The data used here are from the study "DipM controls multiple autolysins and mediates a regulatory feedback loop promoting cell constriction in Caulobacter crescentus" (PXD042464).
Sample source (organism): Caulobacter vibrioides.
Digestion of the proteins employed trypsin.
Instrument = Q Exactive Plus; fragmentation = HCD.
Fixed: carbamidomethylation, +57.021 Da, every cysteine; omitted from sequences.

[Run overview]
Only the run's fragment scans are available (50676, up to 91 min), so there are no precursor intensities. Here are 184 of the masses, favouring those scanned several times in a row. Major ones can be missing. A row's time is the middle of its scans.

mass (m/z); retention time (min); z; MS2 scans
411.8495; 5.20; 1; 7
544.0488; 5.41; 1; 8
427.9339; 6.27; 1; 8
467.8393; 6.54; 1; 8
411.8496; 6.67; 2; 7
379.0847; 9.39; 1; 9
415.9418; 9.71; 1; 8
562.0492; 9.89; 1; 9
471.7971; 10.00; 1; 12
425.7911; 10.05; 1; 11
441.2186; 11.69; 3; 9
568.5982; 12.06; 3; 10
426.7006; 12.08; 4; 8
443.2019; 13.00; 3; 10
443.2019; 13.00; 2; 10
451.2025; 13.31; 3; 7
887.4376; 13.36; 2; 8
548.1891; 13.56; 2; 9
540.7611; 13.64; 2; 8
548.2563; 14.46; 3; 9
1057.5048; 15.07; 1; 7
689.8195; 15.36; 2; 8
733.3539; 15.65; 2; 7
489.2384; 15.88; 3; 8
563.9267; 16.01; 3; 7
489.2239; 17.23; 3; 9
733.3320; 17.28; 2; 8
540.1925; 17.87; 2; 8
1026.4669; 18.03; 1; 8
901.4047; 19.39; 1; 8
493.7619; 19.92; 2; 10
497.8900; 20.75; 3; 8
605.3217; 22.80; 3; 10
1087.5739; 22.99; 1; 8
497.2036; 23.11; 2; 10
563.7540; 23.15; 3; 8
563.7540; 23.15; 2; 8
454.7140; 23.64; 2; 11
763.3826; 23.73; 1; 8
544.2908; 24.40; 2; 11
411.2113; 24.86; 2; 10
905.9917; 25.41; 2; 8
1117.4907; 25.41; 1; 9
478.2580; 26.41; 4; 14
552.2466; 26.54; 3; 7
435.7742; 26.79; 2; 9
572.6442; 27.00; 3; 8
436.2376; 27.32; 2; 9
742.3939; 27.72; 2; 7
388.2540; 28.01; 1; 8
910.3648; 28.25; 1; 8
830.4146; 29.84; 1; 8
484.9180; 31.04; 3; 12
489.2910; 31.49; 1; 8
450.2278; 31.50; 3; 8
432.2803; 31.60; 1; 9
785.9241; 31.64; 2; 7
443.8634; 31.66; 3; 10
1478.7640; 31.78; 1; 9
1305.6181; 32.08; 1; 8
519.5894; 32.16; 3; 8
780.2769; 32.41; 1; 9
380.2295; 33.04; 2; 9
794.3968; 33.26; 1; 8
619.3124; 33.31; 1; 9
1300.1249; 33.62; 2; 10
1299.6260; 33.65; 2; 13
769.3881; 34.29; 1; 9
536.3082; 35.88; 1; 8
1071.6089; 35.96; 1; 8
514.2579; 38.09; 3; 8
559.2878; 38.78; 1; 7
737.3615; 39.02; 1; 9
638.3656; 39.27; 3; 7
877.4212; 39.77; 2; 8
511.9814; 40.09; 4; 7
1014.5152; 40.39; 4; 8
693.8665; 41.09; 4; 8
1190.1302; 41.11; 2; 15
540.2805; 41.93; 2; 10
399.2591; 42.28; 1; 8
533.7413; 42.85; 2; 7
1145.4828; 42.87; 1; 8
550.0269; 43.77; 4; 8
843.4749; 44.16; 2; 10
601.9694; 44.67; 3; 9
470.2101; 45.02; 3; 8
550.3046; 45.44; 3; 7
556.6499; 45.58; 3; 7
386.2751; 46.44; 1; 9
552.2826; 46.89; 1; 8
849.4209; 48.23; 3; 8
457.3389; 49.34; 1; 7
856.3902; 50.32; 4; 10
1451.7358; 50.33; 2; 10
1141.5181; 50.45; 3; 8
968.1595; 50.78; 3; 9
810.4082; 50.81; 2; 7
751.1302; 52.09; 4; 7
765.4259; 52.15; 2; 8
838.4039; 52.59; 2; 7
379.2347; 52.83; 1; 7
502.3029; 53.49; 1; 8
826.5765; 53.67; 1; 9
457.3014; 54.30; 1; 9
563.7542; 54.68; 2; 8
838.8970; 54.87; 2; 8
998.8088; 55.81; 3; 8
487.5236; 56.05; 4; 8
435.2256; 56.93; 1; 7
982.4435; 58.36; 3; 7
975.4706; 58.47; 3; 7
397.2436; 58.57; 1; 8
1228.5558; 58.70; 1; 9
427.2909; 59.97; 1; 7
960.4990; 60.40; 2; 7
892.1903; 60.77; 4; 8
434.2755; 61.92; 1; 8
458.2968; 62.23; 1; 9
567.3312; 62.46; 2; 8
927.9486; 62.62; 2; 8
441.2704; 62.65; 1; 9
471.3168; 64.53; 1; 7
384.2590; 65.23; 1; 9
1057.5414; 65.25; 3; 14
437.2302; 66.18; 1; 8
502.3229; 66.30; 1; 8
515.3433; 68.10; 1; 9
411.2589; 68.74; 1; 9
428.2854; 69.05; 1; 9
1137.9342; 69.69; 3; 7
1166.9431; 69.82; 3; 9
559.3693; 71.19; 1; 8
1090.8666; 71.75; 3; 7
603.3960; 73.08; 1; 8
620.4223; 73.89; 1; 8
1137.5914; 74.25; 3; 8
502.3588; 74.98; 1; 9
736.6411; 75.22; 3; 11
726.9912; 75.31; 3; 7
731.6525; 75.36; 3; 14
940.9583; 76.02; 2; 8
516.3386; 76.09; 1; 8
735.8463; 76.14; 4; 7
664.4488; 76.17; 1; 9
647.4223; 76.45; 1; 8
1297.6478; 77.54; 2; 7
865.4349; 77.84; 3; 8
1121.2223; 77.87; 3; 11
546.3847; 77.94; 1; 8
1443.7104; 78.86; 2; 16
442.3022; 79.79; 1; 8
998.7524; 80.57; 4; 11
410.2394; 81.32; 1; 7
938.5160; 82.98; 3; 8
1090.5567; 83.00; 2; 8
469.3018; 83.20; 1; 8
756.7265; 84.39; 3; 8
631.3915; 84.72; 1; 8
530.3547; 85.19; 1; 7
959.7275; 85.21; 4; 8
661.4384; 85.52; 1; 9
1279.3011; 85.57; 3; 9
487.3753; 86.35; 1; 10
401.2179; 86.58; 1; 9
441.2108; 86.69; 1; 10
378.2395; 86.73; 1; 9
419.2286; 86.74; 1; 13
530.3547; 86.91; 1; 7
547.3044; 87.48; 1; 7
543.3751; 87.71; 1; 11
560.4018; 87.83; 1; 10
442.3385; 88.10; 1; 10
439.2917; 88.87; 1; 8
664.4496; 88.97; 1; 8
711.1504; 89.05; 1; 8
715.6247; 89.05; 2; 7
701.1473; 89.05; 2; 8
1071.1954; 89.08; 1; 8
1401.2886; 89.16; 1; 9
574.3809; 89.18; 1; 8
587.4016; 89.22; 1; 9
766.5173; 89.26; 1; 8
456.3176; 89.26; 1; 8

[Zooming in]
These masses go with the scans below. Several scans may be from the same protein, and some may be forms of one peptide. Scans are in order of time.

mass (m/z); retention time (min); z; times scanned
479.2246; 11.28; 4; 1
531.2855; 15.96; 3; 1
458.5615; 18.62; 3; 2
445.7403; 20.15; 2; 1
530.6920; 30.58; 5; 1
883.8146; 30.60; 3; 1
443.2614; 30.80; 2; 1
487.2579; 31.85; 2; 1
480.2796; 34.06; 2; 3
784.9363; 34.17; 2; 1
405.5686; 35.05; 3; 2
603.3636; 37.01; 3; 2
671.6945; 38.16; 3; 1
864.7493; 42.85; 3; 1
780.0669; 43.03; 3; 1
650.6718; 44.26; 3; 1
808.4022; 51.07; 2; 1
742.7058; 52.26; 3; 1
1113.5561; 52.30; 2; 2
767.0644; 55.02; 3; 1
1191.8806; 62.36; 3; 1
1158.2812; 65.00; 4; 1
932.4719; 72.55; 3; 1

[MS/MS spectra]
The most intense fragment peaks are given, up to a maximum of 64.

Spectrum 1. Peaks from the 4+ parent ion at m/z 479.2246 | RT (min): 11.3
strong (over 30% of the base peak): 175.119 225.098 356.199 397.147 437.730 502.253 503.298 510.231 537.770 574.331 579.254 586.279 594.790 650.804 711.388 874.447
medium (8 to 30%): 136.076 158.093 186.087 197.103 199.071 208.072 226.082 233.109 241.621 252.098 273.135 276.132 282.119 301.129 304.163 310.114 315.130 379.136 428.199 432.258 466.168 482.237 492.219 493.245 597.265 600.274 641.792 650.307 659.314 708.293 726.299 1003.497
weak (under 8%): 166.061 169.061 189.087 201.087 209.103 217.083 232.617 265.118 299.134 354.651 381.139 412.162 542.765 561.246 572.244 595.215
Proposed peptide: SHGDLSENAEYHAAKER
Confidence in the match: 0.99
Alternatives: -
Annotated peaks: {"imm. Y": 136.076, "y1-NH3": 158.093, "y1": 175.119, "int NA": 186.087, "int SE-CO": 189.087, "a2": 197.103, "int SE-H2O": 199.071, "int AE": 201.087, "int HA": 209.103, "int SE": 217.083, "b2": 225.098, "int YH-CO": 273.135, "b3": 282.119, "b6++": 299.134, "int YH": 301.129, "y2": 304.163, "int HGD": 310.114, "int ENA": 315.130, "b7-H2O++": 354.651, "y6++": 356.199, "b4-H2O": 379.136, "b4": 397.147, "b8-NH3++": 412.162, "y3": 432.258, "y7++": 437.730, "a5": 482.237, "b5-H2O": 492.219, "y8-H2O++": 493.245, "y8++": 502.253, "y4": 503.298, "b5": 510.231, "y9++": 537.770, "y5": 574.331, "b6-H2O": 579.254, "y10-NH3++": 586.279, "y10++": 594.790, "b6": 597.265, "y11-H2O++": 650.307, "y11-NH3++": 650.804, "y11++": 659.314, "b7-H2O": 708.293, "y6": 711.388, "b7": 726.299, "y7": 874.447, "y8": 1003.497}

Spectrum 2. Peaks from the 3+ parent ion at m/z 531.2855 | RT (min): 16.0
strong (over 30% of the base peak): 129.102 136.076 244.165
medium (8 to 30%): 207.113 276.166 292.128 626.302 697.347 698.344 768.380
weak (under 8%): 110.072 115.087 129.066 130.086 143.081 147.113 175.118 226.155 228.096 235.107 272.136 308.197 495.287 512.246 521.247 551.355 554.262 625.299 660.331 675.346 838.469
Proposed peptide: DRPAGEKDATPPIPK
Confidence in the match: 0.90
Alternatives: -
Annotated peaks: {"y1-H2O": 129.102, "y1-NH3": 130.086, "y1": 147.113, "y2-H2O": 226.155, "y2": 244.165, "b2": 272.136, "b10-H2O++": 512.246, "b10++": 521.247, "y5": 551.355, "y8": 838.469}

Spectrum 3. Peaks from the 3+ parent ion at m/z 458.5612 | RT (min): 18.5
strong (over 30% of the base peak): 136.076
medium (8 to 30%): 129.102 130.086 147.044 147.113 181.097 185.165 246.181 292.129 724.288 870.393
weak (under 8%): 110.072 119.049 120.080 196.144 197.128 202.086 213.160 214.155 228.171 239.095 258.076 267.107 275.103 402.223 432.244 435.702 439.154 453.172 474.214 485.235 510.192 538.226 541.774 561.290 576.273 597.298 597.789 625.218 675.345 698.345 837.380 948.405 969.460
Proposed peptide: YQIVGDHEADVK
Confidence in the match: 0.99
Alternatives: -
Annotated peaks: {"imm. H": 110.072, "y1-H2O": 129.102, "y1-NH3": 130.086, "imm. Y": 136.076, "y1": 147.113, "int IV-CO": 185.165, "int IV": 213.160, "y2-H2O": 228.171, "y2": 246.181, "int HE": 267.107, "b2-NH3": 275.103, "b2": 292.129, "y4": 432.244, "y8++": 435.702, "int GDHE": 439.154, "int DHEA": 453.172, "y9++": 485.235, "y10++": 541.774, "y5": 561.290, "y11-NH3++": 597.298, "y6": 698.345, "y8": 870.393, "y9": 969.460}

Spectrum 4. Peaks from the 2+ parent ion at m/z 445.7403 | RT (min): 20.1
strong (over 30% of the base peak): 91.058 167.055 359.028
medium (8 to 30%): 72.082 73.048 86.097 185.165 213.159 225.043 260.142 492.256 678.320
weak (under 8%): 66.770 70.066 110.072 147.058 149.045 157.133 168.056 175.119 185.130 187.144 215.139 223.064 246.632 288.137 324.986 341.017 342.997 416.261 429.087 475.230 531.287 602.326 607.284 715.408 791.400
Proposed peptide: VLADPYGR
Confidence in the match: 0.99
Alternatives: -
Annotated peaks: {"imm. P": 70.066, "imm. V": 72.082, "imm. L/I": 86.097, "y1": 175.119, "a2": 185.165, "b2": 213.159, "y4++": 246.632, "y4-NH3": 475.230, "y4": 492.256, "y5": 607.284, "y6": 678.320, "y7": 791.400}

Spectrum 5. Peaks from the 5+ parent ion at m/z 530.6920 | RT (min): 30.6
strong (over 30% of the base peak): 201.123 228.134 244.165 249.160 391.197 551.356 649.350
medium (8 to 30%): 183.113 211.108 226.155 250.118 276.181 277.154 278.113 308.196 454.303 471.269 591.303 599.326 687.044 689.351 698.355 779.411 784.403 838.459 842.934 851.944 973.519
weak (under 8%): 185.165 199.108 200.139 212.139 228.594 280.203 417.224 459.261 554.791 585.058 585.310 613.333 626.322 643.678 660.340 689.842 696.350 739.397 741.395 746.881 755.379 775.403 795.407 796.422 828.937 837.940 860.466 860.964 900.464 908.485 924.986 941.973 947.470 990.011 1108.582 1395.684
Against scan 2, this peptide measures about 1057.59 Da heavier. Recurring here: scan 2's y2, y5 and y8.
Proposed peptide: TVINYLPEKDRPAGEKDATPPIPK
Confidence in the match: 0.99
Alternatives: -
Annotated peaks: {"b2-H2O": 183.113, "int TP": 199.108, "int IN-CO": 200.139, "b2": 201.123, "y2-H2O": 226.155, "int IN": 228.134, "y2": 244.165, "int YL-CO": 249.160, "int NY-CO": 250.118, "y5++": 276.181, "int YL": 277.154, "int NY": 278.113, "int PPI": 308.196, "int INY": 391.197, "y4": 454.303, "y5": 551.356, "int PEKDR": 626.322, "y18+++": 649.350, "y19+++": 687.044, "y20+++": 741.395, "y21+++": 779.411, "y15++": 796.422, "y8": 838.459, "y16++": 860.466, "y16++ iso1": 860.964, "y17++": 924.986, "y18++": 973.519}

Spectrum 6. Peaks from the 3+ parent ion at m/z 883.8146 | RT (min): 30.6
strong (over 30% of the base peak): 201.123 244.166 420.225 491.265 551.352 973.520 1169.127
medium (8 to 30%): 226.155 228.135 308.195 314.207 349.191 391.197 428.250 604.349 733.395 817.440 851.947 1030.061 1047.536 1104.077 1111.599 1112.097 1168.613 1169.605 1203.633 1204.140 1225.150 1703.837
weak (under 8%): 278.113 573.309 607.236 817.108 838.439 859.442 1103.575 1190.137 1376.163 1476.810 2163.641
The same neutral mass as scan 5, at another charge and at about the same time. Recurring here: scan 5's b2, y2, y5 and y18++.
Proposed peptide: TVINYLPEKDRPAGEKDATPPIPK
Confidence in the match: 0.90
Alternatives: -
Annotated peaks: {"b2": 201.123, "y2-H2O": 226.155, "int IN": 228.135, "y2": 244.166, "int NY": 278.113, "int PPI": 308.195, "b3": 314.207, "int INY": 391.197, "b4": 428.250, "y5": 551.352, "b5-H2O": 573.309, "y22+++": 817.108, "y18++": 973.520, "y19++": 1030.061, "y20++": 1111.599, "y20++ iso1": 1112.097, "y21++": 1168.613, "b22++": 1203.633, "b22++ iso1": 1204.140, "y22++": 1225.150, "y14": 1476.810}

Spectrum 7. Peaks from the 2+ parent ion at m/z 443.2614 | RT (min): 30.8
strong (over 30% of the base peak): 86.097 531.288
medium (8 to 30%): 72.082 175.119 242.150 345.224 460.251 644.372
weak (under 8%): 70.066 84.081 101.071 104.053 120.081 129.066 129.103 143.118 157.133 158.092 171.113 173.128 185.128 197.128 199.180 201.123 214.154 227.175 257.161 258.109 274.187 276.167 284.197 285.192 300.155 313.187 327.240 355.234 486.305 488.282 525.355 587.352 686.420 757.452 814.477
Proposed peptide: AGLLADAVR
Confidence in the match: 0.99
Alternatives: -
Annotated peaks: {"imm. V": 72.082, "imm. L/I": 86.097, "a2": 101.071, "b2": 129.066, "int GL-CO": 143.118, "int LA-CO": 157.133, "y1-NH3": 158.092, "int GL": 171.113, "y1": 175.119, "int LA": 185.128, "int LL-CO": 199.180, "a3": 214.154, "int LL": 227.175, "b3": 242.150, "y2-NH3": 257.161, "int ADA": 258.109, "y2": 274.187, "int GLL": 284.197, "int LAD": 300.155, "a4": 327.240, "y3": 345.224, "b4": 355.234, "y4": 460.251, "y5": 531.288, "y6": 644.372, "y7": 757.452, "y8": 814.477}

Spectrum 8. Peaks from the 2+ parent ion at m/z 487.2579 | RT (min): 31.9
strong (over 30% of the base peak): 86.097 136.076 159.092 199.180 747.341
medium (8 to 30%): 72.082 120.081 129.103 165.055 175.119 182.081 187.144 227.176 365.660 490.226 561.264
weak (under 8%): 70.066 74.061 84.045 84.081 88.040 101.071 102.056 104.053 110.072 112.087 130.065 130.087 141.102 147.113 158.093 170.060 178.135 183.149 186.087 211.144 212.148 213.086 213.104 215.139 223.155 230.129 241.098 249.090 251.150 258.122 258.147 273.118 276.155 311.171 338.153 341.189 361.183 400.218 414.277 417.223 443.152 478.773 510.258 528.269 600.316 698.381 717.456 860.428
Proposed peptide: LIWAEADR
Confidence in the match: 0.99
Alternatives: -
Annotated peaks: {"imm. E-H2O": 84.045, "imm. L/I": 86.097, "imm. D": 88.040, "imm. E": 102.056, "imm. R-NH3": 112.087, "y1-NH3": 158.093, "imm. W": 159.092, "y1": 175.119, "a2": 199.180, "b2": 227.176, "int WA-CO": 230.129, "int WA": 258.122, "y2-NH3": 273.118, "y3": 361.183, "y6-NH3++": 365.660, "y4": 490.226, "y5": 561.264, "y6": 747.341, "y7": 860.428}

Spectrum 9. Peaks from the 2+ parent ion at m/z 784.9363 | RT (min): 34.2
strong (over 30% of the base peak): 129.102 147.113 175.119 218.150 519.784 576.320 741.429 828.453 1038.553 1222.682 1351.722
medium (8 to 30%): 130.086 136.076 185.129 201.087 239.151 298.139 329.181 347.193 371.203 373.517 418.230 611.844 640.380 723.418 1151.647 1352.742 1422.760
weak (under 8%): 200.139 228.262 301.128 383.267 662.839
Proposed peptide: VRDGLVTPAELAEAK
Confidence in the match: 0.99
Alternatives: -
Annotated peaks: {"y1-H2O": 129.102, "y1-NH3": 130.086, "y1": 147.113, "int LA": 185.129, "y2-H2O": 200.139, "int AE": 201.087, "y2": 218.150, "b2-NH3": 239.151, "int PAE": 298.139, "y3-H2O": 329.181, "y3": 347.193, "b3": 371.203, "y4": 418.230, "b10++": 519.784, "b11++": 576.320, "b12++": 611.844, "b6": 640.380, "b7-H2O": 723.418, "b7": 741.429, "y8": 828.453, "b10": 1038.553, "b11": 1151.647, "b12": 1222.682, "b13": 1351.722, "b14": 1422.760}

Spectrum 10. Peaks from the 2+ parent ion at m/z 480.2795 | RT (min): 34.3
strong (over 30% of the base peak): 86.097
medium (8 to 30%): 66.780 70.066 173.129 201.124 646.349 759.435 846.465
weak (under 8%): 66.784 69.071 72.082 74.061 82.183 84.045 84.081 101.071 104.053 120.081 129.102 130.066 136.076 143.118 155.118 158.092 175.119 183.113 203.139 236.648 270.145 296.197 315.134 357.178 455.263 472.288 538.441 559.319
Proposed peptide: ISLSSPLSR
Confidence in the match: 0.99
Alternatives: -
Annotated peaks: {"imm. P": 70.066, "imm. L/I": 86.097, "y1-NH3": 158.092, "a2": 173.129, "y1": 175.119, "b2-H2O": 183.113, "b2": 201.124, "y4++": 236.648, "b3-H2O": 296.197, "y4-NH3": 455.263, "y4": 472.288, "y5": 559.319, "y6": 646.349, "y7": 759.435, "y8": 846.465}

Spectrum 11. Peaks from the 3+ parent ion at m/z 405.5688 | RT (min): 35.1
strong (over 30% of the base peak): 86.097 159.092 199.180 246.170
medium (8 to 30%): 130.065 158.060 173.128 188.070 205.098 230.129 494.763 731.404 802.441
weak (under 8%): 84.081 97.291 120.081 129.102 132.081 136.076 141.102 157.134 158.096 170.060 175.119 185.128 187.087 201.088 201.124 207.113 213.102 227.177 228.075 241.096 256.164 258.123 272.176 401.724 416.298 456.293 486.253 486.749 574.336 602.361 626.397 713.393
Relative to scan 8, the neutral mass is about 241.18 Da heavier. The peaks in common include scan 8's b2. Shifted by that mass: that scan's y1 to 416.298 (y3 here), y3 to 602.361 (y5 here), y4 to 731.404 (y6 here), y5 to 802.441 (y7 here).
Proposed peptide: LIWAEADRLK
Confidence in the match: 0.99
Alternatives: -
Annotated peaks: {"imm. K-NH3": 84.081, "imm. L/I": 86.097, "y1-H2O": 129.102, "imm. W": 159.092, "a2": 199.180, "int AE": 201.088, "b2": 227.177, "int WA-CO": 230.129, "int WA": 258.123, "y7++": 401.724, "y3": 416.298, "y8-NH3++": 486.253, "y8++": 494.763, "y5": 602.361, "y6-H2O": 713.393, "y6": 731.404, "y7": 802.441}

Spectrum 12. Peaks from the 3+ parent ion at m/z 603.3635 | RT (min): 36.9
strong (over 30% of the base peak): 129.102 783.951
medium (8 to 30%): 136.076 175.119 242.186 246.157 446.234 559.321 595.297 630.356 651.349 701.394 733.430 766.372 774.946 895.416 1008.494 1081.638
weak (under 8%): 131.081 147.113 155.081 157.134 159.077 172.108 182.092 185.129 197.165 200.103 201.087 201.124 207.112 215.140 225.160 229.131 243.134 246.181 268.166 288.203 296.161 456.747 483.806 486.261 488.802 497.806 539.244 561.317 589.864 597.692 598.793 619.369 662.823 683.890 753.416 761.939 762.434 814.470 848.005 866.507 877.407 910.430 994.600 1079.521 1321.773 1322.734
Proposed peptide: LKTVERPAVIAAIAEAR
Confidence in the match: 0.99
Alternatives: -
Annotated peaks: {"int IA-CO": 157.134, "y1": 175.119, "int IA": 185.129, "int AE": 201.087, "int TV": 201.124, "b2-NH3": 225.160, "y2-NH3": 229.131, "b2": 242.186, "y2": 246.157, "int PAV": 268.166, "y4": 446.234, "b9-H2O++": 488.802, "b9++": 497.806, "y5": 559.321, "b11++": 589.864, "p-NH3+++": 597.692, "y12++": 619.369, "y6": 630.356, "y13++": 683.890, "y7": 701.394, "y14++": 733.430, "y15-H2O++": 774.946, "y15++": 783.951, "y8": 814.470, "y16++": 848.005, "b9": 994.600, "y11": 1081.638}

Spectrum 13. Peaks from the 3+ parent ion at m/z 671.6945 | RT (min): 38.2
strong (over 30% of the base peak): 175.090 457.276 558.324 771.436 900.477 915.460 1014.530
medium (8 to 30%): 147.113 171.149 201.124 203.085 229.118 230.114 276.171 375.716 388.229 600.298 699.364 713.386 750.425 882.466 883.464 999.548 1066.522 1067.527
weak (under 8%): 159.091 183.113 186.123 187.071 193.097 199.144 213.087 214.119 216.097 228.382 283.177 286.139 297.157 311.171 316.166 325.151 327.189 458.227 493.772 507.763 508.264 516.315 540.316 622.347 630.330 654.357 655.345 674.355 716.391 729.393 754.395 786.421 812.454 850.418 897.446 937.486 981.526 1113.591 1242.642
Proposed peptide: AMIGKEVGEVVEVNTPGGVK
Confidence in the match: 0.99
Alternatives: -
Annotated peaks: {"y1": 147.113, "int VV-CO": 171.149, "a2": 175.090, "int GK": 186.123, "int GE": 187.071, "int VV": 199.144, "int EV-CO": 201.124, "b2": 203.085, "int VN": 214.119, "int NT": 216.097, "int EV": 229.118, "int EVG": 286.139, "int PGGV": 311.171, "b3": 316.166, "y5": 457.276, "b9++": 458.227, "b10++": 507.763, "y6-H2O": 540.316, "y6": 558.324, "b6": 630.330, "y7-H2O": 654.357, "y7-NH3": 655.345, "b7": 729.393, "y8": 771.436, "b8": 786.421, "y9-H2O": 882.466, "y9-NH3": 883.464, "b9-H2O": 897.446, "y9": 900.477, "b9": 915.460, "y10-H2O": 981.526, "y10": 999.548, "b10": 1014.530, "b11": 1113.591, "b12": 1242.642}

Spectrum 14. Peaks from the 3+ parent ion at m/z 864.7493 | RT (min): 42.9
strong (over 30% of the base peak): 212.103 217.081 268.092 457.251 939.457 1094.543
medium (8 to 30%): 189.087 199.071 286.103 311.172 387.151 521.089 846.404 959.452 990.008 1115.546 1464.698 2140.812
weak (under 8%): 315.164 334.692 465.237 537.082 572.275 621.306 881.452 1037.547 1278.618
Proposed peptide: DTSTPNVSVQVWYGVGSKDDPQGR
Confidence in the match: 0.90
Alternatives: -
Annotated peaks: {"a2": 189.087, "b2-H2O": 199.071, "int PN": 212.103, "b2": 217.081, "b3-H2O": 286.103, "int PNV": 311.172, "int SVQ": 315.164, "b4-H2O": 387.151, "y4": 457.251, "y5": 572.275, "y15++": 846.404, "y17++": 939.457, "y9": 959.452, "y20++": 1094.543, "y11": 1115.546, "y12": 1278.618, "y13": 1464.698}

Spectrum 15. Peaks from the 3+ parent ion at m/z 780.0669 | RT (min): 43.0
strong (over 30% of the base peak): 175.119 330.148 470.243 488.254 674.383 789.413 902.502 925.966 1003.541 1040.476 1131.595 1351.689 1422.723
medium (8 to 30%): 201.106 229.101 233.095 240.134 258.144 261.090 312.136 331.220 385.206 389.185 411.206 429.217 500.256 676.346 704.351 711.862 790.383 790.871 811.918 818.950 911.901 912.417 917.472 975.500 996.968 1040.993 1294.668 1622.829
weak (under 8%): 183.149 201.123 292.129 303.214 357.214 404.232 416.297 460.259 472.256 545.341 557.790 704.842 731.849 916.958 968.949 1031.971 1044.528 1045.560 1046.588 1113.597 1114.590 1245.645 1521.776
Proposed peptide: MEKVPMTVAGYQTLDEELKR
Confidence in the match: 0.99
Alternatives: -
Annotated peaks: {"y1": 175.119, "int PM-CO": 201.106, "int TV": 201.123, "int PM": 229.101, "a2": 233.095, "int EK-H2O": 240.134, "int EK": 258.144, "b2": 261.090, "int YQ": 292.129, "y2": 303.214, "int PMT-H2O": 312.136, "int PMT": 330.148, "int EKV": 357.214, "b3": 389.185, "y3": 416.297, "int VPMT": 429.217, "a4": 460.259, "b4-H2O": 470.243, "b4": 488.254, "int PMTVA": 500.256, "y4": 545.341, "y9-NH3++": 557.790, "y5": 674.383, "y11++": 676.346, "y12++": 711.862, "y6": 789.413, "y14++": 811.918, "y7": 902.502, "y16-H2O++": 916.958, "y16-NH3++": 917.472, "y16++": 925.966, "y17++": 975.500, "y8": 1003.541, "b10": 1044.528, "y9-H2O": 1113.597, "y9-NH3": 1114.590, "y9": 1131.595, "y10": 1294.668, "y11": 1351.689, "y12": 1422.723, "y13": 1521.776, "y14": 1622.829}

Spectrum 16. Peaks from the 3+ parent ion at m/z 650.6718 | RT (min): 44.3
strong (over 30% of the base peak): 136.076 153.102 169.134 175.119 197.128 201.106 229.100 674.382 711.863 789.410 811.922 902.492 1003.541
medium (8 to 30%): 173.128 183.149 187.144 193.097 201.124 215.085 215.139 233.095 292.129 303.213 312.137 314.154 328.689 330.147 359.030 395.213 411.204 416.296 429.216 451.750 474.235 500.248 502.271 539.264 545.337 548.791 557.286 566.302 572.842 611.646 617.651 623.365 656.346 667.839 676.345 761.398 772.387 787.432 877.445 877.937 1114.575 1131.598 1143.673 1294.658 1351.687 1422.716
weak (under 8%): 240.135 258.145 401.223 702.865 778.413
Compared with scan 15, this peptide measures about 388.19 Da lighter. Shared peaks include that scan's y8, y9, y10, y11, y11++, y12, y12++ and y14++. Moved by the same mass: that scan's b10 to 656.346 (b7 here).
Proposed peptide: VPMTVAGYQTLDEELKR
Confidence in the match: 0.99
Alternatives: -
Annotated peaks: {"imm. Y": 136.076, "a2": 169.134, "int TV-CO": 173.128, "y1": 175.119, "int TL-CO": 187.144, "b2": 197.128, "int PM-CO": 201.106, "int TV": 201.124, "int MT-H2O": 215.085, "int TL": 215.139, "int PM": 229.100, "int MT": 233.095, "int YQ": 292.129, "y2": 303.213, "int PMT-H2O": 312.137, "y5-H2O++": 328.689, "int PMT": 330.147, "y6++": 395.213, "a4": 401.223, "b4-H2O": 411.204, "y3": 416.296, "b4": 429.216, "y7++": 451.750, "y8++": 502.271, "y4": 545.337, "y9++": 566.302, "y16+++": 617.651, "b7": 656.346, "y11-NH3++": 667.839, "y5": 674.382, "y11++": 676.345, "y12-H2O++": 702.865, "y12++": 711.863, "y13++": 761.398, "y6-NH3": 772.387, "y6": 789.410, "y14++": 811.922, "y15++": 877.445, "y7": 902.492, "y8": 1003.541, "y9-NH3": 1114.575, "y9": 1131.598, "y10": 1294.658, "y11": 1351.687, "y12": 1422.716}

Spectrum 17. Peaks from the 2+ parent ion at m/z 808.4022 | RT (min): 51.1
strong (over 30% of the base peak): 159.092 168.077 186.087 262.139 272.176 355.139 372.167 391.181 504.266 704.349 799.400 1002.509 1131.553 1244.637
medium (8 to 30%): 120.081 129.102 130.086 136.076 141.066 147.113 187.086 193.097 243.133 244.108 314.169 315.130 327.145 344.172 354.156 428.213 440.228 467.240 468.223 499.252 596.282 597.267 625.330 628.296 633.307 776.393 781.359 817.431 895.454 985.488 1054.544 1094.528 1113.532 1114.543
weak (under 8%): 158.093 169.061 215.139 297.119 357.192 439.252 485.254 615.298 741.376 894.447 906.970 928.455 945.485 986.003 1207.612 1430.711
Proposed peptide: QGWIEGQIAEIEDK
Confidence in the match: 0.99
Alternatives: -
Annotated peaks: {"y1-H2O": 129.102, "y1-NH3": 130.086, "y1": 147.113, "a2": 158.093, "imm. W": 159.092, "b2-H2O": 168.077, "b2-NH3": 169.061, "b2": 186.087, "int IE-CO": 215.139, "int IE": 243.133, "int GW": 244.108, "y2": 262.139, "int EGQ-H2O": 297.119, "int IAE": 314.169, "int EGQ": 315.130, "a3": 344.172, "b3-H2O": 354.156, "b3-NH3": 355.139, "int GWI": 357.192, "b3": 372.167, "y3": 391.181, "int IEGQ": 428.213, "b4-H2O": 467.240, "b4-NH3": 468.223, "b4": 485.254, "y4": 504.266, "b5-H2O": 596.282, "b5-NH3": 597.267, "y5-H2O": 615.298, "y5": 633.307, "y6": 704.349, "b7-H2O": 781.359, "p-H2O++": 799.400, "y7": 817.431, "b8-H2O": 894.447, "y8-NH3": 928.455, "y8": 945.485, "y9-NH3": 985.488, "y9": 1002.509, "b10-H2O": 1094.528, "y10-H2O": 1113.532, "y10-H2O iso1": 1114.543, "y10": 1131.553, "b11-H2O": 1207.612, "y11": 1244.637, "y12": 1430.711}

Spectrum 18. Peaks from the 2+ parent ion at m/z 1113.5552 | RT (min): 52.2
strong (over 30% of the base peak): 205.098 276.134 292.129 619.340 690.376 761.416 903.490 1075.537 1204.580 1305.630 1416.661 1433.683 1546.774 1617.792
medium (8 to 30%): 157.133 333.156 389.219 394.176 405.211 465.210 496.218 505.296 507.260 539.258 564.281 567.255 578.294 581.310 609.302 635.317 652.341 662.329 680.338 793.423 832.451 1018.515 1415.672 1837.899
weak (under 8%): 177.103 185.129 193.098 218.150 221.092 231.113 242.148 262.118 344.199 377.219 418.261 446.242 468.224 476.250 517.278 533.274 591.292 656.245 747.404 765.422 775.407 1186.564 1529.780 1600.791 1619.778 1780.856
Proposed peptide: GFAIGYALQTEGDAAAANSSLAK
Confidence in the match: 0.99
Alternatives: -
Annotated peaks: {"int AI-CO": 157.133, "a2": 177.103, "int AI": 185.129, "int GY-CO": 193.098, "b2": 205.098, "y2": 218.150, "int GY": 221.092, "int LQ": 242.148, "b3": 276.134, "int GYA": 292.129, "b4": 389.219, "int AIGY": 405.211, "y4": 418.261, "b5": 446.242, "int YALQ": 476.250, "y5": 505.296, "a6": 581.310, "b6-H2O": 591.292, "b6": 609.302, "y6": 619.340, "a7": 652.341, "b7-H2O": 662.329, "b7": 680.338, "y7": 690.376, "y8": 761.416, "b8-H2O": 775.407, "b8": 793.423, "y9": 832.451, "y10": 903.490, "y11": 1018.515, "y12": 1075.537, "y13-H2O": 1186.564, "y13": 1204.580, "y14": 1305.630, "y15-H2O": 1415.672, "y15-NH3": 1416.661, "y15": 1433.683, "y16": 1546.774, "y17-NH3": 1600.791, "y17": 1617.792, "y18": 1780.856, "y19": 1837.899}

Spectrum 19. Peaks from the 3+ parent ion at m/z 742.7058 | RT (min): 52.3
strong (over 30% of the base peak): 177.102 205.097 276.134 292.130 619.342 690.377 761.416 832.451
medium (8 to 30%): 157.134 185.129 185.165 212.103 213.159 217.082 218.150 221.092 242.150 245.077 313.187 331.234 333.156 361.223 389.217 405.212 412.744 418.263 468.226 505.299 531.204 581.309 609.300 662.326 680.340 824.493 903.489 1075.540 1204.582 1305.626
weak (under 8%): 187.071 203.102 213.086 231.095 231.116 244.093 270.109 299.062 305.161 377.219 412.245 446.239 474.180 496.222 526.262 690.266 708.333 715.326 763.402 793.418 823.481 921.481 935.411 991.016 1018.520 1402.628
The same neutral mass as scan 18, in a different charge state and at about the same time. The peaks in common include that scan's y7, y8, y9, y10, y11, y12, y13 and y14.
Proposed peptide: GFAIGYALQTEGDAAAANSSLAK
Confidence in the match: 0.99
Alternatives: -
Annotated peaks: {"int AI-CO": 157.134, "a2": 177.102, "int AI": 185.129, "int EG": 187.071, "b2": 205.097, "y2": 218.150, "int GY": 221.092, "int LQ": 242.150, "int GDA": 244.093, "b3": 276.134, "int GYA": 292.130, "int ALQ": 313.187, "y3": 331.234, "a4": 361.223, "b4": 389.217, "int AIGY": 405.212, "y4": 418.263, "b5": 446.239, "y5": 505.299, "a6": 581.309, "b6": 609.300, "y6": 619.342, "b7-H2O": 662.326, "b7": 680.340, "y7": 690.377, "y8": 761.416, "b8": 793.418, "y9": 832.451, "y10": 903.489, "b9": 921.481, "y11": 1018.520, "y12": 1075.540, "y13": 1204.582, "y14": 1305.626}

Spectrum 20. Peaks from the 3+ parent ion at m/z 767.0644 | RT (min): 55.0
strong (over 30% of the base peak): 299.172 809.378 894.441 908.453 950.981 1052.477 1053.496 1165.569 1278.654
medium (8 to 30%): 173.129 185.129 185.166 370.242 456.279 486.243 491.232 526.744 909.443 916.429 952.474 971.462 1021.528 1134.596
Proposed peptide: TYYRPDNAALIIVGNFDQTK
Confidence in the match: 0.90
Alternatives: -
Annotated peaks: {"int AL": 185.129, "b8++": 491.232, "b9++": 526.744, "y7": 809.378, "y8": 908.453, "y9": 1021.528, "b9": 1052.477, "y10": 1134.596, "b10": 1165.569, "b11": 1278.654}

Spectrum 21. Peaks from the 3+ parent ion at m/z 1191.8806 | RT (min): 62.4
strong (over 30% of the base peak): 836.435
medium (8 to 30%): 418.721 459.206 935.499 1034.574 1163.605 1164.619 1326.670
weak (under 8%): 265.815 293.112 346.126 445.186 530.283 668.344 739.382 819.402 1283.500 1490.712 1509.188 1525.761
Proposed peptide: LTEDVGGFNNASTWDDFTNYYEVVPANHLER
Confidence in the match: 0.90
Alternatives: -
Annotated peaks: {"int YE": 293.112, "int TED": 346.126, "y7++": 418.721, "b4": 459.206, "y5": 668.344, "y6": 739.382, "y7": 836.435, "y8": 935.499, "y9": 1034.574, "y10": 1163.605, "y10 iso1": 1164.619, "y11": 1326.670}

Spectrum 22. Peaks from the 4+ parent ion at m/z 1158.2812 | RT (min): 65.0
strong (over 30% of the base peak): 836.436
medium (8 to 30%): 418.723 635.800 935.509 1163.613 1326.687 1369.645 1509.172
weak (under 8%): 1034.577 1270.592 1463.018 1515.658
Against scan 21, this peptide measures about 1056.48 Da heavier. Shared peaks include scan 21's y7, y7++, y8, y9, y10 and y11. Moved by the same mass: scan 21's b4 to 1515.658 (b13 here).
Proposed peptide: NMPNETVDRLTEDVGGFNNASTWDDFTNYYEVVPANHLER
Confidence in the match: 0.60
Alternatives: anything else, 0.40
Annotated peaks: {"y7++": 418.723, "y7": 836.436, "y8": 935.509, "y9": 1034.577, "y10": 1163.613, "y11": 1326.687, "b13": 1515.658}

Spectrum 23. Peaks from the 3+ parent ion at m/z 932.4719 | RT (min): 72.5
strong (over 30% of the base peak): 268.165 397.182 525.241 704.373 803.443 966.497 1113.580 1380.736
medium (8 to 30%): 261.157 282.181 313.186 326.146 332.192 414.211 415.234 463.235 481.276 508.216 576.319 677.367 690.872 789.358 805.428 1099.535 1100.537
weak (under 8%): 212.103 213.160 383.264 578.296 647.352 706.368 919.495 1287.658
Proposed peptide: IAQSVFSSAPNNAQPGLFYVGAIMAGGK
Confidence in the match: 0.90
Alternatives: -
Annotated peaks: {"int PN": 212.103, "y3": 261.157, "int PGL": 268.165, "b3": 313.186, "int PNN": 326.146, "y4": 332.192, "int APNN": 397.182, "int PGLF": 415.234, "y5": 463.235, "b5-H2O": 481.276, "int PNNAQ": 525.241, "y6": 576.319, "int PGLFY": 578.296, "y7": 647.352, "int PGLFYV": 677.367, "y14++": 690.872, "y8": 704.373, "y9": 803.443, "y10": 966.497, "y11": 1113.580, "b13": 1287.658, "y14": 1380.736}

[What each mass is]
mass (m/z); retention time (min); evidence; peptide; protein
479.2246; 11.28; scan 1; SHGDLSENAEYHAAKER; greA
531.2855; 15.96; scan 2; DRPAGEKDATPPIPK; Peptidase, M16 family (A0A0H3CC94)
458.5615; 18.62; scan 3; YQIVGDHEADVK; greA
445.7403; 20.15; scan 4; VLADPYGR; Peptidase, M16 family (A0A0H3CC94)
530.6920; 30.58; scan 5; TVINYLPEKDRPAGEKDATPPIPK; Peptidase, M16 family (A0A0H3CC94)
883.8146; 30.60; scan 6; TVINYLPEKDRPAGEKDATPPIPK; Peptidase, M16 family (A0A0H3CC94)
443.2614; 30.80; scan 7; AGLLADAVR; Peptidase, M16 family (A0A0H3CC94)
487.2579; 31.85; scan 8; LIWAEADR; Peptidase, M16 family (A0A0H3CC94)
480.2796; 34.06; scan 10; ISLSSPLSR; greA
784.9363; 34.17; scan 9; VRDGLVTPAELAEAK; Peptidase, M16 family (A0A0H3CC94)
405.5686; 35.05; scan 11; LIWAEADRLK; Peptidase, M16 family (A0A0H3CC94)
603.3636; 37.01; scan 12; LKTVERPAVIAAIAEAR; greA
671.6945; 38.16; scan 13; AMIGKEVGEVVEVNTPGGVK; greA
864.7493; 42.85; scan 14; DTSTPNVSVQVWYGVGSKDDPQGR; Peptidase, M16 family (A0A0H3CC94)
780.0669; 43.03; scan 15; MEKVPMTVAGYQTLDEELKR; greA
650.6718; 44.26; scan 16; VPMTVAGYQTLDEELKR; greA
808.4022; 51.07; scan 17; QGWIEGQIAEIEDK; greA
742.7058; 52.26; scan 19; GFAIGYALQTEGDAAAANSSLAK; Peptidase, M16 family (A0A0H3CC94)
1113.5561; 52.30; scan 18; GFAIGYALQTEGDAAAANSSLAK; Peptidase, M16 family (A0A0H3CC94)
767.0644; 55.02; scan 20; TYYRPDNAALIIVGNFDQTK; Peptidase, M16 family (A0A0H3CC94)
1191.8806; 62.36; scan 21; LTEDVGGFNNASTWDDFTNYYEVVPANHLER; Peptidase, M16 family (A0A0H3CC94)
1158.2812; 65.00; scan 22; NMPNETVDRLTEDVGGFNNASTWDDFTNYYEVVPANHLER (uncertain); Peptidase, M16 family (A0A0H3CC94), if the peptide is right
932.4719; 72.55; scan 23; IAQSVFSSAPNNAQPGLFYVGAIMAGGK; Peptidase, M16 family (A0A0H3CC94)

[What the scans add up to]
- Scans 1, 3, 10, 12, 13, 15, 16 and 17: 8 peptides of Transcription elongation factor GreA (greA, B8H1V7). These scans cover residues 1-68, 104-115 and 119-147 of its 157 residues.
- Scans 2, 4, 5, 6, 7, 8, 9, 11, 14, 18, 19, 20, 21 and 23: 12 peptides of Peptidase, M16 family (CCNA_03699, A0A0H3CC94). These scans cover residues 61-84, 110-150, 174-181, 222-241, 330-357, 373-396, 405-427 and 450-473 of its 948 residues. Scan 22 may belong here too.